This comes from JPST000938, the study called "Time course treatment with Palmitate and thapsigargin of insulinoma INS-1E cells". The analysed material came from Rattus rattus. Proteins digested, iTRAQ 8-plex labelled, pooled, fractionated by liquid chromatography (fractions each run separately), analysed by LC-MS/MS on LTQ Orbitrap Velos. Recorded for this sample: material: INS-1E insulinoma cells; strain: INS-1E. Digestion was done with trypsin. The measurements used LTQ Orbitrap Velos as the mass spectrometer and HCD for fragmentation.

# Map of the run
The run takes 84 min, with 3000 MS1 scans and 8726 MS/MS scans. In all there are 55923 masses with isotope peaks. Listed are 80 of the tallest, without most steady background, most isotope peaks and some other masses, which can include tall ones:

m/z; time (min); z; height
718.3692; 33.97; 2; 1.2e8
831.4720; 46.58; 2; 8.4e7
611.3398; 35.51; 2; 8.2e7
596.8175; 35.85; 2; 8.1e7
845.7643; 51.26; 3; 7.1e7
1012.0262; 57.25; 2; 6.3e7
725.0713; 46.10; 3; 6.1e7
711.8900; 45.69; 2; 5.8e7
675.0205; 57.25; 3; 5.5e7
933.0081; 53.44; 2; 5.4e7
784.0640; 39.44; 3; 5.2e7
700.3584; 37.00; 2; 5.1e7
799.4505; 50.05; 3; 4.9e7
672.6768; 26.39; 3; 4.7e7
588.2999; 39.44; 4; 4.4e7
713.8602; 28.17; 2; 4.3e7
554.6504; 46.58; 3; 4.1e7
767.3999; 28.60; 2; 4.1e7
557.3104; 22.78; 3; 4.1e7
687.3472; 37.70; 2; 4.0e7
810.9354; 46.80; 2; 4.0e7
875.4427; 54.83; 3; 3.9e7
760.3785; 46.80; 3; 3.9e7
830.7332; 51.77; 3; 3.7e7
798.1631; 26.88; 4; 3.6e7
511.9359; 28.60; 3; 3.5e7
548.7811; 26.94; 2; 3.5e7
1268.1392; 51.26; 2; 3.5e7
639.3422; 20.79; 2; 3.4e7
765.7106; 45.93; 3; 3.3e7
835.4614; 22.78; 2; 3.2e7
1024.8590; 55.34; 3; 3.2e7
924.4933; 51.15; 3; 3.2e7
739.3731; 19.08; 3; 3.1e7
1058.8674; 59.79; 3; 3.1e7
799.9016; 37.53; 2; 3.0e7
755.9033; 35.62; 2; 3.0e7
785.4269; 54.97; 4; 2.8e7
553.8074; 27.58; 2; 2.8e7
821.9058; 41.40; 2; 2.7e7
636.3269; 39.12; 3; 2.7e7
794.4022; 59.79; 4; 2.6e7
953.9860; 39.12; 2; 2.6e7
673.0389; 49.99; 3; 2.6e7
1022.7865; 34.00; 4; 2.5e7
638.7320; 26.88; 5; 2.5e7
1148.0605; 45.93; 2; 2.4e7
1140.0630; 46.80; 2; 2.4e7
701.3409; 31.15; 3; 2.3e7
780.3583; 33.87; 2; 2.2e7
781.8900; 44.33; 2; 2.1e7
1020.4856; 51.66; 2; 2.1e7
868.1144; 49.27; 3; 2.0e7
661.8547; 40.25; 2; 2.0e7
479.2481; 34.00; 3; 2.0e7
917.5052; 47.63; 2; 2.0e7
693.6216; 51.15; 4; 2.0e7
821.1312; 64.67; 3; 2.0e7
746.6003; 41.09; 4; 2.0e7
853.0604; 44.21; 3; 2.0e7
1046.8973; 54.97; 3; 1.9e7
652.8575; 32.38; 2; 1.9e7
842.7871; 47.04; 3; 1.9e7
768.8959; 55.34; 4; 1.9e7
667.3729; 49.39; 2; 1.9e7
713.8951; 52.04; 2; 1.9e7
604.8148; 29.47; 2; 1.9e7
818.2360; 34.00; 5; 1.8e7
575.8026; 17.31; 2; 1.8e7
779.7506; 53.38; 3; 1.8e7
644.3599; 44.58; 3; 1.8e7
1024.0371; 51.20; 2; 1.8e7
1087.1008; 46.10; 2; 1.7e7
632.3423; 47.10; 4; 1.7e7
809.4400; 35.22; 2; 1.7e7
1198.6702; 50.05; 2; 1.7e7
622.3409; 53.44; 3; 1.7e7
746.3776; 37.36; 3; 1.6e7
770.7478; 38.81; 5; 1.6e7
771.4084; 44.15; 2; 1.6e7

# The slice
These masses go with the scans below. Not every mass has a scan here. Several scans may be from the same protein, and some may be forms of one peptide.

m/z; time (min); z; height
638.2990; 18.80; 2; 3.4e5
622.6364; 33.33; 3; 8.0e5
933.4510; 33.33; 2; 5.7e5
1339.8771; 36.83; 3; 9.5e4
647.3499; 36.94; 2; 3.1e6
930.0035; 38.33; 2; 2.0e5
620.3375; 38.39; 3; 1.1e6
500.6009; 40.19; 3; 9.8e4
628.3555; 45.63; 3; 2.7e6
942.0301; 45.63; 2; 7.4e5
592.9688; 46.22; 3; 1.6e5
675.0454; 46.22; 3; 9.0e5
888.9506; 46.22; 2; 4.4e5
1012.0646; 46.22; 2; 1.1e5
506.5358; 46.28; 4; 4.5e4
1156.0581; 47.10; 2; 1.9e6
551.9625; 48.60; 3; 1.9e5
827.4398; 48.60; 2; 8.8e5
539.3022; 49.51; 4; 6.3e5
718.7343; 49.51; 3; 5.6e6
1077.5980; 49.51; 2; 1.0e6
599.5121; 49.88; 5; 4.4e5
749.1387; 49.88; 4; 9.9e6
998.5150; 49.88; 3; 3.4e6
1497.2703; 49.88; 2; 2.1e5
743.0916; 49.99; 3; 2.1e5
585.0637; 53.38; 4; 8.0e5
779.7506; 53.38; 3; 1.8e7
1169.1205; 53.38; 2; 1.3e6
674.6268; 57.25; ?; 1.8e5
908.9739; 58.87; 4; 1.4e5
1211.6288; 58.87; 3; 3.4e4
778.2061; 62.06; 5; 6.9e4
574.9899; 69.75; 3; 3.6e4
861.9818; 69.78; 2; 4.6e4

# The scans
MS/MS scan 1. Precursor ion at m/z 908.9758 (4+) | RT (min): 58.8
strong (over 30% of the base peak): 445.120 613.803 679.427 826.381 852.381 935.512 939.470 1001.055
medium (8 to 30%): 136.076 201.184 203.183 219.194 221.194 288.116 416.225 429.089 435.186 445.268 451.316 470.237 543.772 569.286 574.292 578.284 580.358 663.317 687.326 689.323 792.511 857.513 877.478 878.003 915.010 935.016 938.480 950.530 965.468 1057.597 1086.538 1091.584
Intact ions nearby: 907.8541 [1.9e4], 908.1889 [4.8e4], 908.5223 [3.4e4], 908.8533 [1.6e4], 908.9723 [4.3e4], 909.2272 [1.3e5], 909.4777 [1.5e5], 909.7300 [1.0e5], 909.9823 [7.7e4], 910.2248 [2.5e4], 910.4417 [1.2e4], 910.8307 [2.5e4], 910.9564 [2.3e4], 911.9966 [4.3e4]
Annotated peaks: {"y8": 852.381, "b12^2 M+1": 935.512, "y7": 689.323, "b12^2": 935.016, "y4": 416.225, "y5-NH3": 470.237, "y6": 574.292, "Imm-Y": 136.076, "y9": 965.468}
Peptide call: [iTRAQ8plex]-TLGADDIM[Oxidation]LAK[iTRAQ8plex]DPASGIC[Carbamidomethyl]TLLYDSAPSGR, probability 90%

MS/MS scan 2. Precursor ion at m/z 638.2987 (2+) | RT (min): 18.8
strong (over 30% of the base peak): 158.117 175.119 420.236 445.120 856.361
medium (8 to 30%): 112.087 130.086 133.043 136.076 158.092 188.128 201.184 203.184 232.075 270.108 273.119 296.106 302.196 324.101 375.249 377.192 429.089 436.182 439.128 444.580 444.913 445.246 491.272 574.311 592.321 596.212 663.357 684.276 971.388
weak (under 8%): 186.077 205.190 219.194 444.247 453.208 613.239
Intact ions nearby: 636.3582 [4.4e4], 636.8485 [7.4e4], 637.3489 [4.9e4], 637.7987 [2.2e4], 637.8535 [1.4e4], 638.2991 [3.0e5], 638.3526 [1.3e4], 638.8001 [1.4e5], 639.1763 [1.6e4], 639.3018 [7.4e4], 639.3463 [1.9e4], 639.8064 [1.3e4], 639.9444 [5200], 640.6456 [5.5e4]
Annotated peaks: {"y1": 175.119, "b1": 420.236, "y7": 856.361, "Imm-Y": 136.076, "Imm-C(cam)": 133.043, "int. C[Carbamidomethyl]Y-CO": 296.106, "y1-NH3": 158.092, "b2": 491.272, "b3-H2O": 574.311, "b3": 592.321, "int. C[Carbamidomethyl]YD": 439.128, "y3-NH3": 436.182, "int. AC[Carbamidomethyl]": 232.075, "y2-NH3": 273.119, "y5": 684.276, "Imm-R-NH3": 112.087, "y4-NH3": 596.212, "int. C[Carbamidomethyl]Y": 324.101, "b4": 663.357, "y3": 453.208, "y4": 613.239}
Peptide call: [iTRAQ8plex]-DATAC[Carbamidomethyl]YDR, probability 99%

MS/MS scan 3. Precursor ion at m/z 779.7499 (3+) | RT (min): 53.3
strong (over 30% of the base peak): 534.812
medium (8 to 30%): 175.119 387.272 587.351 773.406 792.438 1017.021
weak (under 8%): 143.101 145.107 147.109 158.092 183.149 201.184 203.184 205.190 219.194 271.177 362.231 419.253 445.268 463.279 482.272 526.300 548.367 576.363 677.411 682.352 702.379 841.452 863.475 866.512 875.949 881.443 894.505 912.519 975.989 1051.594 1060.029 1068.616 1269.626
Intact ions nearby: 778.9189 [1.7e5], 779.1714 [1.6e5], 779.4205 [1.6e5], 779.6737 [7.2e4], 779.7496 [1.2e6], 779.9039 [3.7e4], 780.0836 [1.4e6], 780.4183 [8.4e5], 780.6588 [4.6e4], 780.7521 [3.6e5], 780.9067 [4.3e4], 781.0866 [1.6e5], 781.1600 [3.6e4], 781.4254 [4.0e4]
Annotated peaks: {"y9^2": 534.812, "y1": 175.119, "y14^2": 773.406, "y5": 587.351, "b5": 792.438, "y3": 387.272, "y9-NH3^2": 526.300, "b1": 362.231, "b2": 463.279, "int. PLRDAE": 682.352, "y9": 1068.616, "y6": 702.379, "y9-NH3": 1051.594, "b3": 576.363, "int. DPLR": 482.272, "b16^2": 975.989, "y2-NH3": 271.177, "b10": 1269.626, "b2-H2O": 445.268, "y1-NH3": 158.092, "b6": 863.475, "y16^2": 881.443, "y7-NH3": 841.452, "b4": 677.411, "a3": 548.367, "b14^2": 875.949}
Peptide call: [iTRAQ8plex]-GTITDASGFDPLRDAEVLR, probability 99%

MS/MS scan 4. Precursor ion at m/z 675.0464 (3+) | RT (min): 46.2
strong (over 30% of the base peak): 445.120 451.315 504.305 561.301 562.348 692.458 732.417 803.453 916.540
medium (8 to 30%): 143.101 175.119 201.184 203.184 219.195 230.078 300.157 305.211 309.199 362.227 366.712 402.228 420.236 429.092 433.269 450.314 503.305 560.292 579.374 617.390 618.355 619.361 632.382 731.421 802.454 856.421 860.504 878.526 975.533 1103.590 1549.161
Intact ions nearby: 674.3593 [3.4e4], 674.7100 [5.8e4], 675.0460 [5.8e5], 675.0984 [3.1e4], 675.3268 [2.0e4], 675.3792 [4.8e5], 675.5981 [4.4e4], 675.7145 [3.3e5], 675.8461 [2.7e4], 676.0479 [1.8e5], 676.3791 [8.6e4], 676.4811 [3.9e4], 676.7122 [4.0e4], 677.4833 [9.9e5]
Annotated peaks: {"b6": 803.453, "b5": 732.417, "b3": 504.305, "y1": 451.315, "y2-NH3": 562.348, "b7": 916.540, "y3": 692.458, "b4": 617.390, "y2": 579.374, "b2": 433.269, "y6-H2O": 975.533, "int. ND": 230.078, "y5-H2O": 860.504, "intact tag": 305.211, "int. AID": 300.157, "y5": 878.526}
Peptide call: [iTRAQ8plex]-GAAIDALNDGELQK[iTRAQ8plex], probability 99%

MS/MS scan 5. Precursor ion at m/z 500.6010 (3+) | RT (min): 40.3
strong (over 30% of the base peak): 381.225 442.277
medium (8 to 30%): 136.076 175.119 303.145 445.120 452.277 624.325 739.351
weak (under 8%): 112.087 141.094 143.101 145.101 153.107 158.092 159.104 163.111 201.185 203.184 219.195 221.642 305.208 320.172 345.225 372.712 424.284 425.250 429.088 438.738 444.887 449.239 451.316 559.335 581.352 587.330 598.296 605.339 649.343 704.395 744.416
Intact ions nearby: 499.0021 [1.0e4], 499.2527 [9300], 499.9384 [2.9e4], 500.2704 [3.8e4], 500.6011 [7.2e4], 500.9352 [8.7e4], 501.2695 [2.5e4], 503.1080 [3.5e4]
Annotated peaks: {"y6^2": 381.225, "y4": 442.277, "y1": 175.119, "b4": 739.351, "Imm-Y": 136.076, "b1": 452.277, "b3": 624.325, "y7^2": 438.738, "y4-NH3": 425.250, "int. YR": 320.172, "y4^2": 221.642, "y1-NH3": 158.092, "y5-NH3": 581.352, "y6-NH3": 744.416, "Imm-R-NH3": 112.087, "intact tag": 305.208, "y3": 345.225, "a1": 424.284, "y6-NH3^2": 372.712}
Peptide call: [iTRAQ8plex]-FGDDYRPGLR, probability 99%

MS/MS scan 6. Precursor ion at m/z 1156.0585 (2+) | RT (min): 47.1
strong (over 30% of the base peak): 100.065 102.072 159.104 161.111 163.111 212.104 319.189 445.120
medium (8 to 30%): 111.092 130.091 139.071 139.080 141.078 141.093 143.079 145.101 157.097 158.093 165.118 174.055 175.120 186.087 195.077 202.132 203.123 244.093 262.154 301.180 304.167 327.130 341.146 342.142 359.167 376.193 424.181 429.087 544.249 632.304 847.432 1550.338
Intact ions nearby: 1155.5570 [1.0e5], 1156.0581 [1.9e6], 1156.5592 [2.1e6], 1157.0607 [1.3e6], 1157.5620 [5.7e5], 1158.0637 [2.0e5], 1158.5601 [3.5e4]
Annotated peaks: none made
Peptide call: no reliable match

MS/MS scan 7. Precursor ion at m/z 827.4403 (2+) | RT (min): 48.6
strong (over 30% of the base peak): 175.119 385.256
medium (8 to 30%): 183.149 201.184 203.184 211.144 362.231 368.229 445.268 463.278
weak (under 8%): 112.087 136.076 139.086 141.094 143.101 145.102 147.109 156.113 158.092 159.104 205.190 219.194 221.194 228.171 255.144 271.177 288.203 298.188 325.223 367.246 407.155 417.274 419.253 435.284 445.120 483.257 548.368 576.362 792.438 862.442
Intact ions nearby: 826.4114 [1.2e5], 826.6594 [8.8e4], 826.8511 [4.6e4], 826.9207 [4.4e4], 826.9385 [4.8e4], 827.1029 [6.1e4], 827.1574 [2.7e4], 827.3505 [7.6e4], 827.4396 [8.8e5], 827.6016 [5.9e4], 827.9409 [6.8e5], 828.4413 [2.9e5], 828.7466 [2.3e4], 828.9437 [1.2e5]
Compared with scan 3, this peptide measures about 683.36 Da lighter. Shared peaks include scan 3's b1, b2, b3, b5 and y1. Moved by the same mass: that scan's y9 to 385.256 (y3 here).
Annotated peaks: {"y3": 385.256, "y1": 175.119, "y3-NH3": 368.229, "int. PL-CO": 183.149, "b1": 362.231, "int. PL": 211.144, "b2": 463.278, "b2-H2O": 445.268, "y2-NH3": 271.177, "y8": 862.442, "b5": 792.438, "y1-NH3": 158.092, "y3-H2O": 367.246, "b3": 576.362, "a2": 435.284, "y4-NH3": 483.257, "a3": 548.368, "y2": 288.203, "Imm-R-NH3": 112.087, "int. SGFD": 407.155}
Peptide call: [iTRAQ8plex]-GTITDASGFDPLR, probability 99%

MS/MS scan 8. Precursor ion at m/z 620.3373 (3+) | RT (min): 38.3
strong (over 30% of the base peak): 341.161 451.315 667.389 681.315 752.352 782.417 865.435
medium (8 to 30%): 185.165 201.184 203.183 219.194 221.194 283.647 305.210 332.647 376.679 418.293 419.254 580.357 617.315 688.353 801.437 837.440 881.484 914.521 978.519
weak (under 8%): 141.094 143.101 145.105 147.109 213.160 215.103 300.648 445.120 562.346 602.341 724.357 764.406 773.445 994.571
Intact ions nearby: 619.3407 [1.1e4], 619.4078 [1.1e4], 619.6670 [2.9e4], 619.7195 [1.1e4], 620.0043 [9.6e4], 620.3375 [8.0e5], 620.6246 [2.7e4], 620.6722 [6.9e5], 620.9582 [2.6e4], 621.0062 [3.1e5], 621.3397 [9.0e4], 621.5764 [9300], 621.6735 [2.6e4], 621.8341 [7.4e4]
Annotated peaks: {"b5": 865.435, "b4": 752.352, "y1": 451.315, "b3": 681.315, "y4": 782.417, "y3": 667.389, "b5-CH4SO": 801.437, "b6": 978.519, "y5": 881.484, "b4-CH4SO": 688.353, "b3-CH4SO": 617.315, "b1": 419.254, "y2": 580.357, "a5": 837.440, "int. IV-CO": 185.165, "intact tag": 305.210, "b6-CH4SO": 914.521, "y4-H2O": 764.406, "int. VD": 215.103, "y2-H2O": 562.346, "a4": 724.357, "y6": 994.571, "int. IV": 213.160}
Peptide call: [iTRAQ8plex]-NM[Oxidation]DAIIVDSEK[iTRAQ8plex], probability 99%

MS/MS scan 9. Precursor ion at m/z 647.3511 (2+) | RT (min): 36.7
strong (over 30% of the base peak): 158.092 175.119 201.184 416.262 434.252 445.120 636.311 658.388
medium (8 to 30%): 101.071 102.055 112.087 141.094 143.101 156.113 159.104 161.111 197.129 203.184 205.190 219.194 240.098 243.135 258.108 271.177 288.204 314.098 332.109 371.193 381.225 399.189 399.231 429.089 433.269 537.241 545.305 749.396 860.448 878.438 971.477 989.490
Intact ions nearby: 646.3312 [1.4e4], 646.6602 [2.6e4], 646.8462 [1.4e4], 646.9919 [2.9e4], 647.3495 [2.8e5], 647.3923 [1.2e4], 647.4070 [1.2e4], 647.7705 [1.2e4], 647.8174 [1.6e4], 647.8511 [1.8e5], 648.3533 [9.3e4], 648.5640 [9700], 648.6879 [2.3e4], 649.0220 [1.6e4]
Annotated peaks: {"y1": 175.119, "b3": 636.311, "y5": 658.388, "y1-NH3": 158.092, "y3": 416.262, "b1": 434.252, "y7": 860.448, "y2-NH3": 271.177, "y4": 545.305, "b4": 749.396, "y2": 288.204, "Imm-E": 102.055, "b5": 878.438, "int. IEQ": 371.193, "Imm-Q": 101.071, "int. EQ-H2O": 240.098, "int. EQ": 258.108, "int. IE": 243.135, "Imm-R-NH3": 112.087, "y3-NH3": 399.231}
Peptide call: [iTRAQ8plex]-ESDIEQLR, probability 99%

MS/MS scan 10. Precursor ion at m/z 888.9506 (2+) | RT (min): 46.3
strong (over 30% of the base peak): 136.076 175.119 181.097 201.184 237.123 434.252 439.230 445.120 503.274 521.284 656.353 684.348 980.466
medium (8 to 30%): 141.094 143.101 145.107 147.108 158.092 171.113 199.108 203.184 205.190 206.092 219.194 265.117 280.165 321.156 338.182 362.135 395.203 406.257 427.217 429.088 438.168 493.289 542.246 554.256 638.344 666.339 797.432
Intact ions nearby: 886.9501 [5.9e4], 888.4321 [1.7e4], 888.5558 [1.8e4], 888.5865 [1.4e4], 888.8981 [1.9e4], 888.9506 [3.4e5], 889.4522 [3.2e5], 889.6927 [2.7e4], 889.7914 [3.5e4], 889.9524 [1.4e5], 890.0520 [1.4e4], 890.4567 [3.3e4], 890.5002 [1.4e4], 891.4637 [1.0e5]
Annotated peaks: {"y3": 439.230, "b1": 434.252, "y1": 175.119, "Imm-Y": 136.076, "b2": 521.284, "a3": 656.353, "b3": 684.348, "b2-H2O": 503.274, "y8": 980.466, "int. PT-H2O": 181.097, "int. TY-CO": 237.123, "b3-H2O": 666.339, "y1-NH3": 158.092, "int. PT": 199.108, "y4": 554.256, "y2": 338.182, "y2-NH3": 321.156, "int. PTVED": 542.246, "b4": 797.432, "a2": 493.289, "int. PTVE": 427.217, "int. PT-CO": 171.113, "int. TY": 265.117, "a1": 406.257}
Peptide call: [iTRAQ8plex]-ESYIPTVEDTYR, probability 99%

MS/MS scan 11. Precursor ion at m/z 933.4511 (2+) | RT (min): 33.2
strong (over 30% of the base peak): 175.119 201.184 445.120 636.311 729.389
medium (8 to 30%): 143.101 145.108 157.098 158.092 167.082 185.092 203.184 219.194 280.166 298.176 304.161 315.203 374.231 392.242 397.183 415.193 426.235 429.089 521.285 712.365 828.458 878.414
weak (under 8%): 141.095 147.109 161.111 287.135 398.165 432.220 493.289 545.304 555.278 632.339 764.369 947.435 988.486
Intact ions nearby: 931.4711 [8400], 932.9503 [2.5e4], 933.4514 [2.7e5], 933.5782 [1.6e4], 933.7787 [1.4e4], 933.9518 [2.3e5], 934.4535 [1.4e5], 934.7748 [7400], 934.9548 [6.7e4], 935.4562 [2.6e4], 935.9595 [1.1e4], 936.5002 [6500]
Annotated peaks: {"y6": 729.389, "y1": 175.119, "b3": 636.311, "b1": 392.242, "y6-NH3": 712.365, "y1-NH3": 158.092, "b2": 521.285, "int. PS": 185.092, "b5": 878.414, "int. PSL-H2O": 280.166, "int. PSLQ": 426.235, "int. PS-H2O": 167.082, "int. PSL": 298.176, "y7": 828.458, "y3-NH3": 415.193, "y2": 304.161, "int. PS-CO": 157.098, "b4": 764.369, "y4": 545.304, "y3": 432.220, "int. PSLQE": 555.278, "a2": 493.289, "y2-NH3": 287.135, "y5": 632.339, "y8": 988.486}
Peptide call: [iTRAQ8plex]-SEDQNC[Carbamidomethyl]VPSLQER, probability 99%

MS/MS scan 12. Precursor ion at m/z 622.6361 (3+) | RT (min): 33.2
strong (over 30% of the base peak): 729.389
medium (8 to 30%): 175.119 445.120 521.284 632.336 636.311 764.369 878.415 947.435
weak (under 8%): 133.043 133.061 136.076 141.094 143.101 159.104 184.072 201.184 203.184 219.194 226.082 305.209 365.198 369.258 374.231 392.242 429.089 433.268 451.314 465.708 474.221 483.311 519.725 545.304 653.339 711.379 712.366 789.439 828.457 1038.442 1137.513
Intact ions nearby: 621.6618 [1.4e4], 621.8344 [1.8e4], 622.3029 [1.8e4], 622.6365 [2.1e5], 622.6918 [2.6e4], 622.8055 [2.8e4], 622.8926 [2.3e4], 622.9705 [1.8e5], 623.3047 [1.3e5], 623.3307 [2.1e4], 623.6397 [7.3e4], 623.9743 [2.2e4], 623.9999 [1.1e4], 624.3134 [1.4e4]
Same neutral mass as scan 11, at another charge and at about the same time. The peaks in common include scan 11's b3, b4, b5, y1, y4, y5, y6 and y7.
Annotated peaks: {"y6": 729.389, "b3": 636.311, "b4": 764.369, "y1": 175.119, "b2": 521.284, "b5": 878.415, "y5": 632.336, "Imm-C(cam)": 133.043, "y6^2": 365.198, "y7": 828.457, "b1": 392.242, "b7": 1137.513, "y6-NH3": 712.366, "y6-H2O": 711.379, "b6": 1038.442, "intact tag": 305.209, "y4": 545.304}
Peptide call: [iTRAQ8plex]-SEDQNC[Carbamidomethyl]VPSLQER, probability 99%

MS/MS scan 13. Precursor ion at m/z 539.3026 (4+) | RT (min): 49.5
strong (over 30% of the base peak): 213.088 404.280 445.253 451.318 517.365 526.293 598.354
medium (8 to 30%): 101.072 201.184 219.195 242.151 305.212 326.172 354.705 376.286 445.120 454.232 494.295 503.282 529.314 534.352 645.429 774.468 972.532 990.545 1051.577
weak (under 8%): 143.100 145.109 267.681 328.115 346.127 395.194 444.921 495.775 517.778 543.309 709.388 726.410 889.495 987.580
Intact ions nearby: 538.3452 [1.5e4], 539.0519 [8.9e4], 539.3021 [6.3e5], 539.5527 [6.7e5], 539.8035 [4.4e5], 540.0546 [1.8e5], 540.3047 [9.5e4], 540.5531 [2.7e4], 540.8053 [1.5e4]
Annotated peaks: {"b1": 404.280, "b2": 517.365, "y6^2": 526.293, "y1": 451.318, "int. PD": 213.088, "y2": 598.354, "y2-CH4SO": 534.352, "b3": 645.429, "Imm-Q": 101.072, "b6-H2O": 972.532, "int. LQ": 242.151, "int. LPD": 326.172, "intact tag": 305.212, "y6": 1051.577, "int. PDLQ": 454.232, "y6-CH4SO^2": 494.295, "b6": 990.545, "a1": 376.286, "b4": 774.468, "int. EDT-H2O": 328.115, "b5": 889.495, "y3-NH3": 709.388, "y6-CH4SO": 987.580, "y6-NH3^2": 517.778, "y3": 726.410, "int. EDT": 346.127}
Peptide call: [iTRAQ8plex]-VLQEDTLPDLQM[Oxidation]K[iTRAQ8plex], probability 99%

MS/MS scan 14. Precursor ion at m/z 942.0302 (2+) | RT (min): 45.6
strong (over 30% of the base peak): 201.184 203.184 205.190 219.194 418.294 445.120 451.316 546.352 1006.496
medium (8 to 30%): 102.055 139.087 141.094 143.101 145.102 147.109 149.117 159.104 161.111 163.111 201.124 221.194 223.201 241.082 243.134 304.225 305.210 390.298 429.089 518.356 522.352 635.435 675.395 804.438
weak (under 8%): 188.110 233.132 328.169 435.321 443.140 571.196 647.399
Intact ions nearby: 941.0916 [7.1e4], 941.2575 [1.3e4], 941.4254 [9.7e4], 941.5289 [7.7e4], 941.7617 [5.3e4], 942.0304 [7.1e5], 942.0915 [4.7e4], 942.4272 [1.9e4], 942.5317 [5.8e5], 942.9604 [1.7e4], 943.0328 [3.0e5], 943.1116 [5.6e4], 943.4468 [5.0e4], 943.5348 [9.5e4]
Annotated peaks: {"b1": 418.294, "b2": 546.352, "b6": 1006.496, "y1": 451.316, "b3": 675.395, "intact tag": 305.210, "a1": 390.298, "y2": 522.352, "b4": 804.438, "a2": 518.356, "Imm-E": 102.055, "y3": 635.435, "a3": 647.399}
Peptide call: [iTRAQ8plex]-LQEESDLELAK[iTRAQ8plex], probability 99%

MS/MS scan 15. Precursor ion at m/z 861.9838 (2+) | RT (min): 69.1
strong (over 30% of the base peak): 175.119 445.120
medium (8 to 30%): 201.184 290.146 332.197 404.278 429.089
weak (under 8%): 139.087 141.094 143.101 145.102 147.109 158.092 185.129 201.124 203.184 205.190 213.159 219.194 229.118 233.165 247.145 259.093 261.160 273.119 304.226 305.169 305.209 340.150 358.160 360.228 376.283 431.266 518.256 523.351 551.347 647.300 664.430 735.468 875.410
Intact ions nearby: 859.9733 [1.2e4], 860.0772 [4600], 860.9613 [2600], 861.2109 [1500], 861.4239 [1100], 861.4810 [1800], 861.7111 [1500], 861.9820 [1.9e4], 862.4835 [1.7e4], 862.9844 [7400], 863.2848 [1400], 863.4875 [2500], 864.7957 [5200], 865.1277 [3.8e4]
Annotated peaks: {"y1": 175.119, "b1": 404.278, "y2": 290.146, "int. FLA": 332.197, "b2": 551.347, "b4": 735.468, "y1-NH3": 158.092, "a1": 376.283, "y4": 518.256, "int. VEE": 358.160, "b3": 664.430, "y5": 647.300, "intact tag": 305.209, "a2": 523.351, "y2-NH3": 273.119, "y7": 875.410, "int. VEE-H2O": 340.150}
Peptide call: [iTRAQ8plex]-VFLALVEEVEDR, probability 99%

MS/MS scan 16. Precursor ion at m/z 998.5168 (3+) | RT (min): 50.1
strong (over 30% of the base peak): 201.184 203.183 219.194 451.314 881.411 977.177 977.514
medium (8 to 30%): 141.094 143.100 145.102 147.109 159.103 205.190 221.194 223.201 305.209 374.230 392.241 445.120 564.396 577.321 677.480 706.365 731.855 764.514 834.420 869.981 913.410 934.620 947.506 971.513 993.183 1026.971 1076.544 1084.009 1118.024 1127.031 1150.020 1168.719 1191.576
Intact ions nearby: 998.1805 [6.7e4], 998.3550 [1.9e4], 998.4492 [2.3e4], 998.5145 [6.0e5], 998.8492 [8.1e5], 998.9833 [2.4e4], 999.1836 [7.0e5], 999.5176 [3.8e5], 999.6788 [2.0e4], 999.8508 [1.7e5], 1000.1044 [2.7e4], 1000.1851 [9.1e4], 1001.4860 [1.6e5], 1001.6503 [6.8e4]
Annotated peaks: {"precursor-CH4SO^3 M+1": 977.514, "y1": 451.314, "precursor-CH4SO^3": 977.177, "y2": 564.396, "b1": 392.241, "b13^2": 913.410, "b5": 834.420, "y4": 764.514, "b4": 706.365, "b3": 577.321, "b10^2": 731.855, "b6": 947.506, "y8": 1168.719, "b7": 1076.544, "b8": 1191.576, "b18-H2O^2": 1150.020, "y3": 677.480, "y6": 934.620, "intact tag": 305.209}
Peptide call: [iTRAQ8plex]-SGQEQIEDRDTM[Oxidation]DFSGLSLIK[iTRAQ8plex], probability 99%

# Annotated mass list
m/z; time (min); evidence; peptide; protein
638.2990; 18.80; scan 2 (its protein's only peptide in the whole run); [iTRAQ8plex]-DATAC[Carbamidomethyl]YDR; Atr (rests on one peptide)
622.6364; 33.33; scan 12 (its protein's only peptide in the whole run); [iTRAQ8plex]-SEDQNC[Carbamidomethyl]VPSLQER; Prrc2b (rests on one peptide)
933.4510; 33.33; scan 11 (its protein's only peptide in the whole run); [iTRAQ8plex]-SEDQNC[Carbamidomethyl]VPSLQER; Prrc2b (rests on one peptide)
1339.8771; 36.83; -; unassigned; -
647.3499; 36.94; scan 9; [iTRAQ8plex]-ESDIEQLR; Rock1
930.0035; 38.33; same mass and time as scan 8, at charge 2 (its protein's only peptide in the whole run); [iTRAQ8plex]-NM[Oxidation]DAIIVDSEK[iTRAQ8plex]; Smc1a (rests on one peptide)
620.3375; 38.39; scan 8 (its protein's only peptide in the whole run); [iTRAQ8plex]-NM[Oxidation]DAIIVDSEK[iTRAQ8plex]; Smc1a (rests on one peptide)
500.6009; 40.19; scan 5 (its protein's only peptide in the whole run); [iTRAQ8plex]-FGDDYRPGLR; Hs2st1 (rests on one peptide)
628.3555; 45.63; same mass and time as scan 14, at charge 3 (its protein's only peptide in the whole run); [iTRAQ8plex]-LQEESDLELAK[iTRAQ8plex]; Eif3j (rests on one peptide)
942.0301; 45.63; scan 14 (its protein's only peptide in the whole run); [iTRAQ8plex]-LQEESDLELAK[iTRAQ8plex]; Eif3j (rests on one peptide)
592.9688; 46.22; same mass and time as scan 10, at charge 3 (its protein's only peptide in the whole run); [iTRAQ8plex]-ESYIPTVEDTYR; Diras2 (rests on one peptide)
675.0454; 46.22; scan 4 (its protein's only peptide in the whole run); [iTRAQ8plex]-GAAIDALNDGELQK[iTRAQ8plex]; St13 (rests on one peptide)
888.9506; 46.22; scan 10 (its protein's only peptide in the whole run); [iTRAQ8plex]-ESYIPTVEDTYR; Diras2 (rests on one peptide)
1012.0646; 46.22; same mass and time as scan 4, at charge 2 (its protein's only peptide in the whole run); [iTRAQ8plex]-GAAIDALNDGELQK[iTRAQ8plex]; St13 (rests on one peptide)
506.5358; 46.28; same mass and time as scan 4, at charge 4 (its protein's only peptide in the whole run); [iTRAQ8plex]-GAAIDALNDGELQK[iTRAQ8plex]; St13 (rests on one peptide)
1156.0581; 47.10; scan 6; unassigned; -
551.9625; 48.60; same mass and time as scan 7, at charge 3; [iTRAQ8plex]-GTITDASGFDPLR; Anxa11
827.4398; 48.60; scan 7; [iTRAQ8plex]-GTITDASGFDPLR; Anxa11
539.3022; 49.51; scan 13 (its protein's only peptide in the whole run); [iTRAQ8plex]-VLQEDTLPDLQM[Oxidation]K[iTRAQ8plex]; Bsg (rests on one peptide)
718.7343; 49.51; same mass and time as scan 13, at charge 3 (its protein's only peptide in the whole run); [iTRAQ8plex]-VLQEDTLPDLQM[Oxidation]K[iTRAQ8plex]; Bsg (rests on one peptide)
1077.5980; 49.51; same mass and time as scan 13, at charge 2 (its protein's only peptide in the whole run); [iTRAQ8plex]-VLQEDTLPDLQM[Oxidation]K[iTRAQ8plex]; Bsg (rests on one peptide)
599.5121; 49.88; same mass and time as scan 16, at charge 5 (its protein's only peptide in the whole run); [iTRAQ8plex]-SGQEQIEDRDTM[Oxidation]DFSGLSLIK[iTRAQ8plex]; Hip1r (rests on one peptide)
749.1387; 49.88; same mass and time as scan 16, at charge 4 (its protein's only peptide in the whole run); [iTRAQ8plex]-SGQEQIEDRDTM[Oxidation]DFSGLSLIK[iTRAQ8plex]; Hip1r (rests on one peptide)
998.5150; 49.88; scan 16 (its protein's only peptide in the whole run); [iTRAQ8plex]-SGQEQIEDRDTM[Oxidation]DFSGLSLIK[iTRAQ8plex]; Hip1r (rests on one peptide)
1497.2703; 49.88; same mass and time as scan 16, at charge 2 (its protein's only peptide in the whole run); [iTRAQ8plex]-SGQEQIEDRDTM[Oxidation]DFSGLSLIK[iTRAQ8plex]; Hip1r (rests on one peptide)
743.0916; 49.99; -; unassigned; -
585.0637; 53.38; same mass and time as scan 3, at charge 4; [iTRAQ8plex]-GTITDASGFDPLRDAEVLR; Anxa11
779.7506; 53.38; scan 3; [iTRAQ8plex]-GTITDASGFDPLRDAEVLR; Anxa11
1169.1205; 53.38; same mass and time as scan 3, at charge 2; [iTRAQ8plex]-GTITDASGFDPLRDAEVLR; Anxa11
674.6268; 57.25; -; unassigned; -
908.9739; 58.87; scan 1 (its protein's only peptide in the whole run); [iTRAQ8plex]-TLGADDIM[Oxidation]LAK[iTRAQ8plex]DPASGIC[Carbamidomethyl]TLLYDSAPSGR; Phka1 (rests on one peptide)
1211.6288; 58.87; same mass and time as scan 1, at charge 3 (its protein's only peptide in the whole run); [iTRAQ8plex]-TLGADDIM[Oxidation]LAK[iTRAQ8plex]DPASGIC[Carbamidomethyl]TLLYDSAPSGR; Phka1 (rests on one peptide)
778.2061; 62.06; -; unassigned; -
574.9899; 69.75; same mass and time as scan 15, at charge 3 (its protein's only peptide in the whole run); [iTRAQ8plex]-VFLALVEEVEDR; Unc45a (rests on one peptide)
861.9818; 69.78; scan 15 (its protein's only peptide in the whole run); [iTRAQ8plex]-VFLALVEEVEDR; Unc45a (rests on one peptide)

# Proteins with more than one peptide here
- Scans 3 and 7: 2 peptides of Annexin (Anxa11, F7FLB7, Rattus norvegicus). These scans cover residues 293-311 of its 606 residues.